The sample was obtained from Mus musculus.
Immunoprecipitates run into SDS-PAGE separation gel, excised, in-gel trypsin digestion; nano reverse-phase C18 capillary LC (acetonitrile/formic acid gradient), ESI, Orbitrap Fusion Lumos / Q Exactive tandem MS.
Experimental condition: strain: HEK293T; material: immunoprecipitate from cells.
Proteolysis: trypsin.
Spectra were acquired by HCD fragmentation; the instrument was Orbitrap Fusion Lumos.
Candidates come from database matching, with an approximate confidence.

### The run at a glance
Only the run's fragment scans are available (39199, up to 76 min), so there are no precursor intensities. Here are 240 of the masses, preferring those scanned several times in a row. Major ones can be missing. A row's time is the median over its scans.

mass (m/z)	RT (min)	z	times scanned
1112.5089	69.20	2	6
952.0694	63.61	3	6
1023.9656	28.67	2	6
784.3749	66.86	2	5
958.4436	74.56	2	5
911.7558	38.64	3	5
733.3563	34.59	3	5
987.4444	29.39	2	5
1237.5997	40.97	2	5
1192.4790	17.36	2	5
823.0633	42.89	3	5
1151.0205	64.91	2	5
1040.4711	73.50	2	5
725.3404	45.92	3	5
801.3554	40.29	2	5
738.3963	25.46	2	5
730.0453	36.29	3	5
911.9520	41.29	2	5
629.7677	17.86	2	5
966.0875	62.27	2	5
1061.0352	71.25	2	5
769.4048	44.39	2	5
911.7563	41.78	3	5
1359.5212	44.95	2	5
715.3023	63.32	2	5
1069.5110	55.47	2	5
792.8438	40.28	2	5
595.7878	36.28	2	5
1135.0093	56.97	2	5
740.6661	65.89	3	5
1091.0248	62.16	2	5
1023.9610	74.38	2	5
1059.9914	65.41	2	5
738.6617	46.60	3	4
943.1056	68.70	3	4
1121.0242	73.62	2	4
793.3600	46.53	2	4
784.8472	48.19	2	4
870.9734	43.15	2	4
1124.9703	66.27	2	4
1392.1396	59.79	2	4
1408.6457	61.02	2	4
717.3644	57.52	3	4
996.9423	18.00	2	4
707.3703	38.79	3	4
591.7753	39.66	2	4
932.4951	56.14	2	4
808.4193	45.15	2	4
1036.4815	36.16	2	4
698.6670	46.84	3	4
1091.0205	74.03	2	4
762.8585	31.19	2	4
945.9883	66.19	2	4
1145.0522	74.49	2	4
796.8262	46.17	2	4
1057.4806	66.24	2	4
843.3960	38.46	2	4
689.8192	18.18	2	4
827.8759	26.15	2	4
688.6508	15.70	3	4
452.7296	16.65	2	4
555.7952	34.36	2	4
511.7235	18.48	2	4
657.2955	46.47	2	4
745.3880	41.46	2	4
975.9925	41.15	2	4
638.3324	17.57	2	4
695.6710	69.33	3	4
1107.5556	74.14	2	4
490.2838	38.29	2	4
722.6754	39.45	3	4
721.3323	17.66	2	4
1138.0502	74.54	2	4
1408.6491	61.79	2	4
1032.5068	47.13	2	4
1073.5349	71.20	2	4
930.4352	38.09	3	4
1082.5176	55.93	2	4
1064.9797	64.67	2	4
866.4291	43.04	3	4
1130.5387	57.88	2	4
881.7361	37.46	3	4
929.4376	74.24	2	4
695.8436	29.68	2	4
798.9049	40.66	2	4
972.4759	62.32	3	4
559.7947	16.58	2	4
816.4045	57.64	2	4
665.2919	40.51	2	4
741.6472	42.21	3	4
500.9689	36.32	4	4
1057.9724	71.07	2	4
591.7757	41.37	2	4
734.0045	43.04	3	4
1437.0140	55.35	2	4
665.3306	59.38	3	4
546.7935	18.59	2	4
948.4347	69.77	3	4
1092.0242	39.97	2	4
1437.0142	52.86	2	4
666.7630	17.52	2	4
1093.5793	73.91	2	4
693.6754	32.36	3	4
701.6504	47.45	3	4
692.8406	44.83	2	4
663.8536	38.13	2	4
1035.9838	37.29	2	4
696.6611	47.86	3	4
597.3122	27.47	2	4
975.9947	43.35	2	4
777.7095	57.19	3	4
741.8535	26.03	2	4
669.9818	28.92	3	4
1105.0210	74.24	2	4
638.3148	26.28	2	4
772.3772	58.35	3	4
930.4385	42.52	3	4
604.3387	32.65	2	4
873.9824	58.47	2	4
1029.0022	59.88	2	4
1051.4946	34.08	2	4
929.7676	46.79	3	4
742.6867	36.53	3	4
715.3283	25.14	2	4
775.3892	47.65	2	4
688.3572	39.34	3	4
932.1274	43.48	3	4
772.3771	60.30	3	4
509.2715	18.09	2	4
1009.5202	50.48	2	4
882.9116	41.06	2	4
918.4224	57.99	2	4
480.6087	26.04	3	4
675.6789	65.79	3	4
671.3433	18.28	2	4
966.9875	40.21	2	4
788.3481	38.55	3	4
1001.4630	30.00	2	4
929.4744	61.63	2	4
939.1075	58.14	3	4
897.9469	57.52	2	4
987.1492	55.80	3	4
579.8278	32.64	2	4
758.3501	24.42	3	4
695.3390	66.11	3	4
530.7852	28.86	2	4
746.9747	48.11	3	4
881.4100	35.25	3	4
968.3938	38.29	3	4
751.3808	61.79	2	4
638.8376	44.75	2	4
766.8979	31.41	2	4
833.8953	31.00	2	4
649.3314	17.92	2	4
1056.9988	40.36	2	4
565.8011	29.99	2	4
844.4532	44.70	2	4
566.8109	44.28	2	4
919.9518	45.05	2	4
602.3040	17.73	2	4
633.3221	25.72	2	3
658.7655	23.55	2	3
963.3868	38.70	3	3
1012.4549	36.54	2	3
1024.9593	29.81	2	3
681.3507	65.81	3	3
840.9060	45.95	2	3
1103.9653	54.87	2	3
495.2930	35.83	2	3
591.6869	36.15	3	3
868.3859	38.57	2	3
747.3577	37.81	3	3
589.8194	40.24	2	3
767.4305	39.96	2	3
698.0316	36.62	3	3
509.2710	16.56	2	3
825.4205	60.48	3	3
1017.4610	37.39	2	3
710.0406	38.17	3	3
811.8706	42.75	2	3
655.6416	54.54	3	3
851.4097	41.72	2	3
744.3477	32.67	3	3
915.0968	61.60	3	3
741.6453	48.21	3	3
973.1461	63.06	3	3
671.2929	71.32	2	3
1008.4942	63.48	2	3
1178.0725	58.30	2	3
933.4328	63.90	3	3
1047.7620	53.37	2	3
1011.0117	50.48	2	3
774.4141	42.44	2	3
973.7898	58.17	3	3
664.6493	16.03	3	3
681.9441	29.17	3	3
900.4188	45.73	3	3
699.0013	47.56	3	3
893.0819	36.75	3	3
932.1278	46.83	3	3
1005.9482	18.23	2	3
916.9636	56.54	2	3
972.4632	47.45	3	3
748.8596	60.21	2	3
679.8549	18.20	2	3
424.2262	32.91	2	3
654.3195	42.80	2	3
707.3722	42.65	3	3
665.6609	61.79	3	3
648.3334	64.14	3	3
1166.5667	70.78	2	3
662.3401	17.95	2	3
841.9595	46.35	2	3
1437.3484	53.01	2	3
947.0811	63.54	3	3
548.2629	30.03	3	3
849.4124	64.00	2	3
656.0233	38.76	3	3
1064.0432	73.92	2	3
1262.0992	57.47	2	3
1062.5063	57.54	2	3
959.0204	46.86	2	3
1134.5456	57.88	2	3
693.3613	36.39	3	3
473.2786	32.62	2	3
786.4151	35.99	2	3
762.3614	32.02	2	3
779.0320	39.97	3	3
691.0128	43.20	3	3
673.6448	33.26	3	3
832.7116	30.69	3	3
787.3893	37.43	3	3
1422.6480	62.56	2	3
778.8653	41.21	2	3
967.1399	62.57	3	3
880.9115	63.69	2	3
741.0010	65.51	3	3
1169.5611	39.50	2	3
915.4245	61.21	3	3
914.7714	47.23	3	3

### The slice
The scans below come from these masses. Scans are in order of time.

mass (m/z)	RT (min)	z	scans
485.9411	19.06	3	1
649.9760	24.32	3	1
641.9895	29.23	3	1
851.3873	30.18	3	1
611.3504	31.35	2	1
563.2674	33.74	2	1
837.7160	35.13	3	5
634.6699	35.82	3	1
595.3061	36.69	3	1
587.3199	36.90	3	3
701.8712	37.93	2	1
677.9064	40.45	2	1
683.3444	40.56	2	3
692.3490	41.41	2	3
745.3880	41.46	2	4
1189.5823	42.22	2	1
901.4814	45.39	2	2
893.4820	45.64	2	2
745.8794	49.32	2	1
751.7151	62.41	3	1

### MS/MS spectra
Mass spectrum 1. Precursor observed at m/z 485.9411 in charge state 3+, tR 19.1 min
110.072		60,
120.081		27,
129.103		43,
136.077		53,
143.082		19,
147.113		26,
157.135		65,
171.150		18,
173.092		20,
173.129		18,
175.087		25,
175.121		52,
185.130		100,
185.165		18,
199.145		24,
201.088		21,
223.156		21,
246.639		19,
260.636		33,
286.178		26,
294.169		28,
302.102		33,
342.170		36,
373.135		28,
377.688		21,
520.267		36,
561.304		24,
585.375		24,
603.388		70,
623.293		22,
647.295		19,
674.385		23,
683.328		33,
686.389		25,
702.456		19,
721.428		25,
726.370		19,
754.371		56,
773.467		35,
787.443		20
Suggested sequence: [Delta:H(2)C(2)]-QLEDELVSLQKK
Probability correct: 25%
Lower-ranked matches: nothing close
Interpreted peaks:
- 603.388: y(5)
- 754.371: b(6)
- 129.103: y(1)-H2O
- 147.113: y(1)
- 585.375: y(5)-H2O
- 726.370: a(6)
- 702.456: y(6)

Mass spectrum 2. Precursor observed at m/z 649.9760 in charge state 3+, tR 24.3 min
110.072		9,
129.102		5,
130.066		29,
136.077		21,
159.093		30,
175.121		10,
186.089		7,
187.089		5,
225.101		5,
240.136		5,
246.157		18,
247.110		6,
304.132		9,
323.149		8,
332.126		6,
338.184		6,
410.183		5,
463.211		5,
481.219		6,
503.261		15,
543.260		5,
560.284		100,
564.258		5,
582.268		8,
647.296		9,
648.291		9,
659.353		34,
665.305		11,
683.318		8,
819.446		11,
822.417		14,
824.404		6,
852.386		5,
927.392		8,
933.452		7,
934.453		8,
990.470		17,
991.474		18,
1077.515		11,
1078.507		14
Suggested sequence: unassigned

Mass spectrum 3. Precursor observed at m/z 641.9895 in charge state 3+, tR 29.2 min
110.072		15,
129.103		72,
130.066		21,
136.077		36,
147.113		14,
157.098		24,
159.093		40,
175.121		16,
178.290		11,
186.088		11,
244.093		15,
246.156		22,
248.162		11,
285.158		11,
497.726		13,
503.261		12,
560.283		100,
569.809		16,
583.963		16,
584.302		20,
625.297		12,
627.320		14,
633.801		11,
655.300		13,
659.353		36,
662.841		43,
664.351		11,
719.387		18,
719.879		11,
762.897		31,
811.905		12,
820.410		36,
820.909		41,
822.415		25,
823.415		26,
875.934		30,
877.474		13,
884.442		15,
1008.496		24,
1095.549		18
Suggested sequence: GVQDSIADAEQRGEHAIK
Probability correct: 90%
Lower-ranked matches: nothing close
Interpreted peaks:
- 129.103: a(2)
- 662.841: y(12)++
- 820.909: y(15)++ 13C
- 820.410: y(15)++
- 762.897: y(14)++
- 875.934: y(16)-NH3++
- 157.098: b(2)
- 719.387: y(13)++
- 569.809: y(10)++
- 110.072: H immonium
- 884.442: y(16)++
- 147.113: y(1)
- 627.320: y(11)++
- 811.905: y(15)-NH3++
- 285.158: b(3)

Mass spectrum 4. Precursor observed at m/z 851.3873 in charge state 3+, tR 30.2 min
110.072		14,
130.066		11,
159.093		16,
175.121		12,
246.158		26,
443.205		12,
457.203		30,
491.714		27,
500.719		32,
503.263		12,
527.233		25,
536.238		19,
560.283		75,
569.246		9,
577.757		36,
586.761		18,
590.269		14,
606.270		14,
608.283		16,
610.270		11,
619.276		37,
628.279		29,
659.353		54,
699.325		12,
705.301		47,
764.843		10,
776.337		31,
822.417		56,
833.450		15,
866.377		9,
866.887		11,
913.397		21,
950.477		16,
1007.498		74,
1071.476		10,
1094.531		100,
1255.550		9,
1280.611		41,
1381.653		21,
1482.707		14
Suggested sequence: [Acetyl]-NNYRNAHSATTWSGQYVGGAEAR
Probability correct: 80%
Lower-ranked matches: nothing close
Interpreted peaks:
- 1094.531: y(11)
- 560.283: y(6)
- 1007.498: y(10)
- 822.417: y(8)
- 659.353: y(7)
- 1280.611: y(12)
- 577.757: b(10)-NH3++
- 628.279: b(11)-NH3++
- 491.714: b(8)-NH3++
- 246.158: y(2)
- 527.233: b(9)-NH3++
- 1381.653: y(13)
- 159.093: W immonium
- 950.477: y(9)
- 110.072: H immonium
- 1482.707: y(14)
- 590.269: b(4)
- 503.263: y(5)
- 175.121: y(1)
- 764.843: b(13)-NH3++
- 1255.550: b(11)-NH3

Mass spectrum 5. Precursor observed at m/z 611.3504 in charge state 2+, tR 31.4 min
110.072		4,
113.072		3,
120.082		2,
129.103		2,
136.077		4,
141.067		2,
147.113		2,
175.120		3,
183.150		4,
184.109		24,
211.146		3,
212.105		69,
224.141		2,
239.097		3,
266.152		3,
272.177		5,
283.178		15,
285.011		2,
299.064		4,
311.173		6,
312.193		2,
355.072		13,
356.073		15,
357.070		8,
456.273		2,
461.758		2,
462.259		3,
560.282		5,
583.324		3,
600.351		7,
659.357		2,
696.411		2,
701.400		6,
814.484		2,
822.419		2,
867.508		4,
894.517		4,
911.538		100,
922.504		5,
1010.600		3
Suggested sequence: [Delta:H(2)C(2)]-NAVPITPTLNR
Probability correct: 85%
Lower-ranked matches: nothing close
Interpreted peaks:
- 911.538: y(8)
- 212.105: b(2)
- 184.109: a(2)
- 283.178: a(3)
- 600.351: y(5)
- 311.173: b(3)
- 701.400: y(6)
- 894.517: y(8)-NH3
- 183.150: PI-CO internal
- 175.120: y(1)
- 113.072: a(1)
- 211.146: PI internal
- 1010.600: y(9)
- 583.324: y(5)-NH3
- 312.193: PIT internal
- 456.273: y(8)++
- 141.067: b(1)
- 814.484: y(7)

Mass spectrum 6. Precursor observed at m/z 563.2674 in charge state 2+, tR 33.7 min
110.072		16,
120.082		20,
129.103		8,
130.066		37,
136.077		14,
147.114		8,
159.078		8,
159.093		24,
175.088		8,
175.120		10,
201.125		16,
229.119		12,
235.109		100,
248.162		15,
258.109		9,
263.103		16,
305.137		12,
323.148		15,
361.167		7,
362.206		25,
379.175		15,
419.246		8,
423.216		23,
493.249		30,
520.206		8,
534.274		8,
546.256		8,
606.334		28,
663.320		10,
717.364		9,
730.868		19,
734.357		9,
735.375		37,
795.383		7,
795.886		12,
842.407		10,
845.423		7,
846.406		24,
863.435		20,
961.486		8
Suggested sequence: DFQELMNTK
Probability correct: 99%
Lower-ranked matches: nothing close
Interpreted peaks:
- 235.109: a(2)
- 735.375: y(6)
- 493.249: y(4)
- 606.334: y(5)
- 362.206: y(3)
- 846.406: y(7)-NH3
- 423.216: y(7)-H2O++
- 863.435: y(7)
- 120.082: F immonium
- 263.103: b(2)
- 248.162: y(2)
- 717.364: y(6)-H2O
- 258.109: QE internal
- 520.206: b(4)
- 129.103: y(1)-H2O
- 147.114: y(1)
- 845.423: y(7)-H2O

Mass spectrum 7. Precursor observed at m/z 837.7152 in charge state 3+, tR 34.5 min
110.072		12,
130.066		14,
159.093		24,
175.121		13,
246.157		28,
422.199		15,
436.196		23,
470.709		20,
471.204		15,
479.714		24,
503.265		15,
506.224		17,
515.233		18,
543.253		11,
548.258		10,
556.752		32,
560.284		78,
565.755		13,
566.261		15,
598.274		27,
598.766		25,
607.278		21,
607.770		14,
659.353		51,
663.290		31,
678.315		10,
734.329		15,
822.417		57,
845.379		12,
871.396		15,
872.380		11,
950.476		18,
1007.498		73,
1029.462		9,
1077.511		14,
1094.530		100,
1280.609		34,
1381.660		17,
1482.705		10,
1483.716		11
Suggested sequence: NNYRN[Deamidated]AHSATTWSGQYVGGAEAR
Probability correct: 90%
Lower-ranked matches: nothing close
Interpreted peaks:
- 1094.530: y(11)
- 560.284: y(6)
- 1007.498: y(10)
- 822.417: y(8)
- 659.353: y(7)
- 1280.609: y(12)
- 556.752: b(10)-H2O++
- 663.290: b(5)
- 246.157: y(2)
- 159.093: W immonium
- 479.714: b(8)++
- 436.196: b(7)++
- 607.278: b(11)-H2O++
- 470.709: b(8)-H2O++
- 950.476: y(9)
- 515.233: b(9)++
- 1381.660: y(13)
- 506.224: b(9)-H2O++
- 734.329: b(6)
- 566.261: b(10)++ 13C
- 503.265: y(5)
- 871.396: b(7)
- 471.204: b(8)-NH3++
- 607.770: b(11)-NH3++
- 1077.511: y(11)-NH3
- 565.755: b(10)++
- 175.121: y(1)
- 845.379: b(15)++
- 110.072: H immonium
- 543.253: y(6)-NH3
- 1483.716: y(14) 13C
- 548.258: b(4)
- 1482.705: y(14)
- 1029.462: b(9)

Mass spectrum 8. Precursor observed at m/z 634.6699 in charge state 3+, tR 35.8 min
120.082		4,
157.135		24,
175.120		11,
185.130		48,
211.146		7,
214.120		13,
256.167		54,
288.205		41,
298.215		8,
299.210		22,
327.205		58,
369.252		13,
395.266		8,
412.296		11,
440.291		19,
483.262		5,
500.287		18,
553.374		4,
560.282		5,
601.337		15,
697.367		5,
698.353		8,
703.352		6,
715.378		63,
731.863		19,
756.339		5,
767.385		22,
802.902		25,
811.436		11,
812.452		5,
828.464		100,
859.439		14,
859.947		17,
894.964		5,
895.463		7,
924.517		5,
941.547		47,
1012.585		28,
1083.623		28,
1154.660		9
Suggested sequence: LALAAGPALRPDMSYAER
Probability correct: 90%
Lower-ranked matches: nothing close
Interpreted peaks:
- 185.130: b(2)
- 802.902: y(15)++
- 157.135: a(2)
- 767.385: y(14)++
- 440.291: b(5)
- 731.863: y(13)++
- 859.947: y(16)++ 13C
- 859.439: y(16)++
- 369.252: b(4)
- 412.296: a(5)
- 175.120: y(1)
- 298.215: b(3)
- 895.463: y(17)++ 13C
- 703.352: y(12)++
- 894.964: y(17)++
- 756.339: y(6)
Likely also present: IAAAILNTPDLR (2+), giving b(3) 256.167, y(2) 288.205, b(4) 327.205, y(4) 500.287, b(6) 553.374, y(5) 601.337, y(6) 715.378, y(7) 828.464, y(8) 941.547, y(9) 1012.585, y(10) 1083.623, y(11) 1154.660

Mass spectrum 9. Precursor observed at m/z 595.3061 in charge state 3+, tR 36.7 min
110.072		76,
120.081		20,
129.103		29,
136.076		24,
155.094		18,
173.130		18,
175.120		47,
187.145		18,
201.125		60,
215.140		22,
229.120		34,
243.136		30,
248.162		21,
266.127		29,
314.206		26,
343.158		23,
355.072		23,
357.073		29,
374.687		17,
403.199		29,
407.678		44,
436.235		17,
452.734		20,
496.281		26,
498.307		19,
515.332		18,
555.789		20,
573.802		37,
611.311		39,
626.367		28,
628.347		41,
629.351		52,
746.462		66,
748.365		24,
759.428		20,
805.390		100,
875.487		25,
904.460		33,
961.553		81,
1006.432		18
Suggested sequence: HQGLPQEVLNENLLR with an aluminium ion in place of three protons (+23.958 Da); the site is not settled
Probability correct: 40%
Lower-ranked matches: nothing close
Interpreted peaks:
- 110.072: H immonium
- 175.120: y(1)
- 407.678: b(7)++
- 266.127: b(2)
- 626.367: y(5)-H2O
- 498.307: y(4)-NH3
- 515.332: y(4)
- 436.235: b(4)

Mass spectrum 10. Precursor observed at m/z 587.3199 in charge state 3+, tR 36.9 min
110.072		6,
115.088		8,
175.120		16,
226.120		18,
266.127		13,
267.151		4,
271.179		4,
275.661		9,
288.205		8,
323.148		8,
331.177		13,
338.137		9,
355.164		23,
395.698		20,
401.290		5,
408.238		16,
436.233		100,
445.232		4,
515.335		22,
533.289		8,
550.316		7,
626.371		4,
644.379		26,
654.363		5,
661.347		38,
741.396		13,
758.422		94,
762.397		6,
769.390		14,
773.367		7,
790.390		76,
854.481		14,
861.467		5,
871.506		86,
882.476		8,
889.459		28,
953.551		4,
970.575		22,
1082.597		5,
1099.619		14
Suggested sequence: HQGLPQEVLNENLLR
Probability correct: 99%
Lower-ranked matches: nothing close
Interpreted peaks:
- 436.233: b(4)
- 758.422: y(6)
- 871.506: y(7)
- 790.390: b(7)
- 661.347: b(6)
- 889.459: b(8)
- 644.379: y(5)
- 355.164: PQE internal
- 970.575: y(8)
- 515.335: y(4)
- 395.698: b(7)++
- 226.120: PQ internal
- 175.120: y(1)
- 408.238: a(4)
- 854.481: y(7)-NH3
- 1099.619: y(9)
- 741.396: y(6)-NH3
- 266.127: b(2)
- 331.177: b(6)++
- 323.148: b(3)
- 288.205: y(2)
- 533.289: b(5)
- 550.316: y(9)++
- 773.367: b(7)-NH3
- 762.397: a(7)
- 110.072: H immonium
- 861.467: a(8)
- 401.290: y(3)
- 1082.597: y(9)-NH3
- 654.363: y(11)-NH3++
- 267.151: b(5)++
- 626.371: y(5)-H2O
- 445.232: b(8)++
- 271.179: y(2)-NH3
- 953.551: y(8)-NH3

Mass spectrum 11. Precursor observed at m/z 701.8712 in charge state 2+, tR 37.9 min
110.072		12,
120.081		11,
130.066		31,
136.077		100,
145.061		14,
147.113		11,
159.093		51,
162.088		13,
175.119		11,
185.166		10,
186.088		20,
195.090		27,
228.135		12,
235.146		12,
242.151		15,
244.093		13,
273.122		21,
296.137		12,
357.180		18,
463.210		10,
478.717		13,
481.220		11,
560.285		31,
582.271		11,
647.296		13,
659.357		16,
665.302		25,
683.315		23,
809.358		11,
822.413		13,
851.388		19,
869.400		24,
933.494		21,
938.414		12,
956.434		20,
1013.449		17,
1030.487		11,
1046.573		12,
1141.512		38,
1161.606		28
Suggested sequence: LQDLTDVQIMAR
Probability correct: 90%
Lower-ranked matches: nothing close
Interpreted peaks:
- 1161.606: y(10)
- 933.494: y(8)
- 357.180: b(3)
- 242.151: b(2)
- 1046.573: y(9)
- 175.119: y(1)

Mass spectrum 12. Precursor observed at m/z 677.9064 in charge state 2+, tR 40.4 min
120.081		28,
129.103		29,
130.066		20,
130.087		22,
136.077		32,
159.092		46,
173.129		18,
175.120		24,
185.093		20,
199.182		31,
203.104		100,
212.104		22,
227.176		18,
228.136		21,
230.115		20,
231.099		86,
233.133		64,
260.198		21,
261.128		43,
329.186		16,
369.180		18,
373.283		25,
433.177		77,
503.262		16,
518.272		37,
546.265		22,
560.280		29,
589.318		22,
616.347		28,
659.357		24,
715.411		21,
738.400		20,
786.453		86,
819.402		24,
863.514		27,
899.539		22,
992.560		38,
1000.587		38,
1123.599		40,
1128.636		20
Suggested sequence: LLQTIAVLEAQR
Probability correct: 99%
Lower-ranked matches: nothing close
Interpreted peaks:
- 786.453: y(7)
- 1000.587: y(9)
- 199.182: a(2)
- 616.347: y(5)
- 175.120: y(1)
- 899.539: y(8)
- 715.411: y(6)
- 1128.636: y(10)
- 227.176: b(2)
- 503.262: y(4)
Likely also present: INTQWLLTSGTTEANAWK (3+), giving b(2) 228.136, b(3) 329.186, y(4) 518.272, y(5) 589.318, y(7) 819.402

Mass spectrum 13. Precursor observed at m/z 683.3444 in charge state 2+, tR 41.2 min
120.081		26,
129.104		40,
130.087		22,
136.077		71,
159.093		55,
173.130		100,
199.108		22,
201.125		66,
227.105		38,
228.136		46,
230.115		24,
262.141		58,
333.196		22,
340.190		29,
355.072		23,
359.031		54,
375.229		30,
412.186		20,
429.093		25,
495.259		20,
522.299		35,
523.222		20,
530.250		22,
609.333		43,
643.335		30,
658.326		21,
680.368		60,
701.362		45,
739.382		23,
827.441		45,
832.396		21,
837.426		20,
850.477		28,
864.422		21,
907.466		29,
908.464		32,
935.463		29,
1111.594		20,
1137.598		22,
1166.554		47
Suggested sequence: S[Dehydrated]LNNQFASFIDK
Probability correct: 40%
Lower-ranked matches: nothing close
Interpreted peaks:
- 680.368: y(6)
- 262.141: y(2)
- 1166.554: y(10)-NH3
- 827.441: y(7)
- 609.333: y(5)
- 129.104: y(1)-H2O
- 522.299: y(4)
- 375.229: y(3)
- 120.081: F immonium
- 130.087: y(1)-NH3

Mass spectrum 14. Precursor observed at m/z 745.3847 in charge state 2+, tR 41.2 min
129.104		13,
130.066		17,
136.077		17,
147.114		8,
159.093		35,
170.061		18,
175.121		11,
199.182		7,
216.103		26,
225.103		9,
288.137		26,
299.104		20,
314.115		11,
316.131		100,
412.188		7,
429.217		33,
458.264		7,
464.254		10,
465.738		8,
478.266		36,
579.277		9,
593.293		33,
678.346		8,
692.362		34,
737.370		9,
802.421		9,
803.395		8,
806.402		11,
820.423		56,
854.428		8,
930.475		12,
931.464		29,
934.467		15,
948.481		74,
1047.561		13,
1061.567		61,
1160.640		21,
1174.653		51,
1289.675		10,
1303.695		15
Suggested sequence: WELLQQVDTTTR
Probability correct: 99%
Lower-ranked matches: nothing close
Interpreted peaks:
- 316.131: b(2)
- 948.481: y(8)
- 1061.567: y(9)
- 820.423: y(7)
- 1174.653: y(10)
- 478.266: y(4)
- 159.093: W immonium
- 692.362: y(6)
- 429.217: b(3)
- 593.293: y(5)
- 288.137: a(2)
- 1303.695: y(11)
- 930.475: y(8)-H2O
- 175.121: y(1)
- 465.738: y(8)-H2O++
- 803.395: y(7)-NH3

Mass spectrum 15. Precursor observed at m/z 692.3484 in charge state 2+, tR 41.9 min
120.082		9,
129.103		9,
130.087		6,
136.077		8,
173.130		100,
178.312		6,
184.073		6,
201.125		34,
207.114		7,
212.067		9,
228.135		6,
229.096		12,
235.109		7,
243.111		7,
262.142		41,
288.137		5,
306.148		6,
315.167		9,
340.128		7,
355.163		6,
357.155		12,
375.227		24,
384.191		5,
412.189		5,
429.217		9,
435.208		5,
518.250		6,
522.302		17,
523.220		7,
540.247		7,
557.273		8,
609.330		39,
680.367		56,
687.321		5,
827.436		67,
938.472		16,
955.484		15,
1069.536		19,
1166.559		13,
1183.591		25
Suggested sequence: SLNNQFASFIDK
Probability correct: 99%
Lower-ranked matches: nothing close
Interpreted peaks:
- 173.130: a(2)
- 827.436: y(7)
- 680.367: y(6)
- 262.142: y(2)
- 609.330: y(5)
- 201.125: b(2)
- 1183.591: y(10)
- 375.227: y(3)
- 1069.536: y(9)
- 522.302: y(4)
- 938.472: y(8)-NH3
- 955.484: y(8)
- 1166.559: y(10)-NH3
- 229.096: NN internal
- 357.155: NNQ internal
- 315.167: b(3)
- 129.103: y(1)-H2O
- 429.217: b(4)
- 120.082: F immonium
- 557.273: b(5)
- 540.247: b(5)-NH3
- 235.109: SF internal
- 243.111: NQ internal
- 207.114: SF-CO internal
- 306.148: FAS internal
- 130.087: y(1)-NH3
- 228.135: LN internal
- 687.321: b(6)-NH3
- 412.189: b(4)-NH3
- 288.137: FAS-H2O internal

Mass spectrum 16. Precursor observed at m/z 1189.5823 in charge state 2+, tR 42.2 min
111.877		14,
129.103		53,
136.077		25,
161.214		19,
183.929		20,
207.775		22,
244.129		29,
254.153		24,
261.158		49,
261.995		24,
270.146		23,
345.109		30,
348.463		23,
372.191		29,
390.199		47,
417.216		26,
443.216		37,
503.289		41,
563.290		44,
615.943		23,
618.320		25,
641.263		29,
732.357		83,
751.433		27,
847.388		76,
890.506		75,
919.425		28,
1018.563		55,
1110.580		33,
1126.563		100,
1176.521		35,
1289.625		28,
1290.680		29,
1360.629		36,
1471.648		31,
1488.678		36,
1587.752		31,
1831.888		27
Suggested sequence: LASYLDKVQALEEAN[Deamidated]NDLENK
Probability correct: 95%
Lower-ranked matches: LASYLDKVQALEEANN[Deamidated]DLENK (confidence 5%)
The peaks do not settle the modification site.
Interpreted peaks for the leading candidate:
- 732.357: y(6)
- 847.388: y(7)
- 890.506: b(8)
- 1018.563: b(9)
- 129.103: y(1)-H2O
- 261.158: y(2)
- 390.199: y(3)
- 503.289: y(4)
- 443.216: ALEE internal
- 1360.629: y(12)
- 1488.678: y(13)
- 1176.521: y(10)
- 1587.752: y(14)
- 1471.648: y(13)-NH3
- 345.109: N[Deamidated]ND internal
- 244.129: y(2)-NH3
- 372.191: y(3)-H2O
- 417.216: b(4)-H2O
- 136.077: Y immonium
- 618.320: y(5)
- 254.153: b(3)-H2O

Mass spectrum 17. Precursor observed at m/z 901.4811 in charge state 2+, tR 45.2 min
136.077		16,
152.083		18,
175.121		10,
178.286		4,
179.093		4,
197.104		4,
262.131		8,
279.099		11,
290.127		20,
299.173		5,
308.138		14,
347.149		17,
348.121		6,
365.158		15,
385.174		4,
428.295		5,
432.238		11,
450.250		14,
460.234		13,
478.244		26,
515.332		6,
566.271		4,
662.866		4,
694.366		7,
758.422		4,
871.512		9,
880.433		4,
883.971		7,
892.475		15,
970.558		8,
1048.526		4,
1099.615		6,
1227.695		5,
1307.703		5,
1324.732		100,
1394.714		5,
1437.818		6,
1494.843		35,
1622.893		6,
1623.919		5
Compared with scan 10, the neutral mass is about 42.01 Da heavier. The peaks in common include scan 10's y(1), y(4), y(6), y(7), y(8) and y(9). Shifted by that mass: scan 10's b(2) to 308.138, b(3) to 365.158, b(4) to 478.244.
Suggested sequence: [Acetyl]-HQGLPQEVLNENLLR
Probability correct: 90%
Lower-ranked matches: nothing close
Interpreted peaks:
- 1324.732: y(11)
- 1494.843: y(13)
- 478.244: b(4)
- 290.127: b(2)-H2O
- 152.083: a(1)
- 347.149: b(3)-H2O
- 365.158: b(3)
- 892.475: parent-H2O++
- 308.138: b(2)
- 450.250: a(4)
- 460.234: b(4)-H2O
- 175.121: y(1)
- 871.512: y(7)
- 970.558: y(8)
- 515.332: y(4)
- 1437.818: y(12)
- 1099.615: y(9)
- 1622.893: y(14)
- 1307.703: y(11)-NH3
- 299.173: QGL internal
- 1227.695: y(10)
- 758.422: y(6)
- 662.866: y(11)++

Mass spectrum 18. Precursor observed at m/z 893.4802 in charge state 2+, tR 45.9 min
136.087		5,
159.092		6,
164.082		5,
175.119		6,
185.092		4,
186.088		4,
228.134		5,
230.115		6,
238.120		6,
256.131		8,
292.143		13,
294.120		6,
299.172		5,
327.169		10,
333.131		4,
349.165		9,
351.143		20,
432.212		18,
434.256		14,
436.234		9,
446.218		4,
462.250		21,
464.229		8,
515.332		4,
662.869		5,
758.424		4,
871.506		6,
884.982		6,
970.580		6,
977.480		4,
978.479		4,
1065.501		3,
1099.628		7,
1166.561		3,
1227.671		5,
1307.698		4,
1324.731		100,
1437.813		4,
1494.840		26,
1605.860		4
Against scan 10, this peptide measures about 26.01 Da heavier. Recurring here: scan 10's y(1), y(4), y(6), y(7), y(8) and y(9). Shifted by that mass: scan 10's b(2) to 292.143, b(3) to 349.165, b(4) to 462.250.
Suggested sequence: [Delta:H(2)C(2)]-HQGLPQEVLNENLLR
Probability correct: 90%
Lower-ranked matches: nothing close
Interpreted peaks:
- 1324.731: y(11)
- 1494.840: y(13)
- 462.250: b(4)
- 434.256: a(4)
- 292.143: b(2)
- 349.165: b(3)
- 1099.628: y(9)
- 871.506: y(7)
- 884.982: parent-NH3++
- 970.580: y(8)
- 175.119: y(1)
- 228.134: LN internal
- 299.172: QGL internal
- 136.087: a(1)
- 164.082: b(1)
- 1227.671: y(10)
- 662.869: y(11)++
- 515.332: y(4)
- 1437.813: y(12)
- 1605.860: y(14)-NH3
- 758.424: y(6)
- 1307.698: y(11)-NH3
- 186.088: QG internal

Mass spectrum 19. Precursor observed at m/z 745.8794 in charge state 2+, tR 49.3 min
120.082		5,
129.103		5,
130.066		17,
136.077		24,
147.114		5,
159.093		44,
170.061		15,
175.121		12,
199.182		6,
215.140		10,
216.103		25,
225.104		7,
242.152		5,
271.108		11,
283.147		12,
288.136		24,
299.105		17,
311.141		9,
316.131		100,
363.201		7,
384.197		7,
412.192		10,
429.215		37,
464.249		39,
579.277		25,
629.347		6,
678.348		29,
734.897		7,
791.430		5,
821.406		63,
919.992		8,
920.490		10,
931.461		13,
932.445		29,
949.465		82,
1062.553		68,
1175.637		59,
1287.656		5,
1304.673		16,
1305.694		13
Relative to scan 14, the neutral mass is about 0.99 Da heavier. The peaks in common include scan 14's b(2), b(3) and y(1). Moved by the same mass: scan 14's y(7) to 821.406, y(8) to 949.465, y(9) to 1062.553, y(10) to 1175.637, y(11) to 1304.673.
Suggested sequence: WELLQQ[Deamidated]VDTTTR
Probability correct: 90%
Lower-ranked matches: nothing close
Interpreted peaks:
- 316.131: b(2)
- 949.465: y(8)
- 1062.553: y(9)
- 821.406: y(7)
- 1175.637: y(10)
- 159.093: W immonium
- 429.215: b(3)
- 932.445: y(8)-NH3
- 288.136: a(2)
- 1304.673: y(11)
- 931.461: y(8)-H2O
- 175.121: y(1)
- 242.152: LQ internal
- 1287.656: y(11)-NH3

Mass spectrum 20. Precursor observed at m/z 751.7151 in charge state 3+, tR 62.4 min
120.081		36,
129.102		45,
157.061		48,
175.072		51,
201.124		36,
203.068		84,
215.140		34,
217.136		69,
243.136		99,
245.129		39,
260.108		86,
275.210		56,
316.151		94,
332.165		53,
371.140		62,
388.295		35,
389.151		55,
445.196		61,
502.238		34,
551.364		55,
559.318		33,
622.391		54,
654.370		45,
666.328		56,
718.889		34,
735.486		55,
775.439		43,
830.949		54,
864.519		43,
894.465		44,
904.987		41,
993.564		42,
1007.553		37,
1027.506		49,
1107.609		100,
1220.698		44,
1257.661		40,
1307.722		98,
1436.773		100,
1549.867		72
Suggested sequence: SDLEMQIESLNEELAYLKK
Probability correct: 99%
Lower-ranked matches: nothing close
Interpreted peaks:
- 1107.609: y(9)
- 1436.773: y(12)
- 243.136: LE internal
- 1307.722: y(11)
- 316.151: b(3)
- 260.108: MQ internal
- 203.068: b(2)
- 1549.867: y(13)
- 371.140: EMQ-H2O internal
- 445.196: b(4)
- 275.210: y(2)
- 389.151: EMQ internal
- 551.364: y(4)
- 735.486: y(6)
- 830.949: y(14)-NH3++
- 622.391: y(5)
- 175.072: a(2)
- 129.102: y(1)-H2O
- 654.370: y(11)++
- 1220.698: y(10)
- 775.439: y(13)++
- 864.519: y(7)
- 993.564: y(8)
- 904.987: y(15)++
- 201.124: SL internal
- 388.295: y(3)
- 215.140: LE-CO internal
- 718.889: y(12)++
- 502.238: LEMQ internal

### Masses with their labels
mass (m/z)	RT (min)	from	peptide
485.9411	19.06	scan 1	[Delta:H(2)C(2)]-QLEDELVSLQKK (only a guess)
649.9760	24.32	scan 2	not assigned
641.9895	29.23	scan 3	GVQDSIADAEQRGEHAIK
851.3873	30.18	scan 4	[Acetyl]-NNYRNAHSATTWSGQYVGGAEAR (uncertain)
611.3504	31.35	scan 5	[Delta:H(2)C(2)]-NAVPITPTLNR
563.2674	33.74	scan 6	DFQELMNTK
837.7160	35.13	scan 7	NNYRN[Deamidated]AHSATTWSGQYVGGAEAR
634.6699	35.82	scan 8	LALAAGPALRPDMSYAER
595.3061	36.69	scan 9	HQGLPQEVLNENLLR and an aluminium ion in place of three protons (+23.958 Da), position not fixed by the fragments (only a guess)
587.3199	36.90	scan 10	HQGLPQEVLNENLLR
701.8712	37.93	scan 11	LQDLTDVQIMAR
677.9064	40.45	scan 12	LLQTIAVLEAQR
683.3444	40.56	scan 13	S[Dehydrated]LNNQFASFIDK (only a guess)
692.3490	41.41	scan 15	SLNNQFASFIDK
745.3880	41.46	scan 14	WELLQQVDTTTR
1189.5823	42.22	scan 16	LASYLDKVQALEEAN[Deamidated]NDLENK (site uncertain)
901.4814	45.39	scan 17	[Acetyl]-HQGLPQEVLNENLLR
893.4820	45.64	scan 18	[Delta:H(2)C(2)]-HQGLPQEVLNENLLR
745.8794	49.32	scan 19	WELLQQ[Deamidated]VDTTTR
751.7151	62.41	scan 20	SDLEMQIESLNEELAYLKK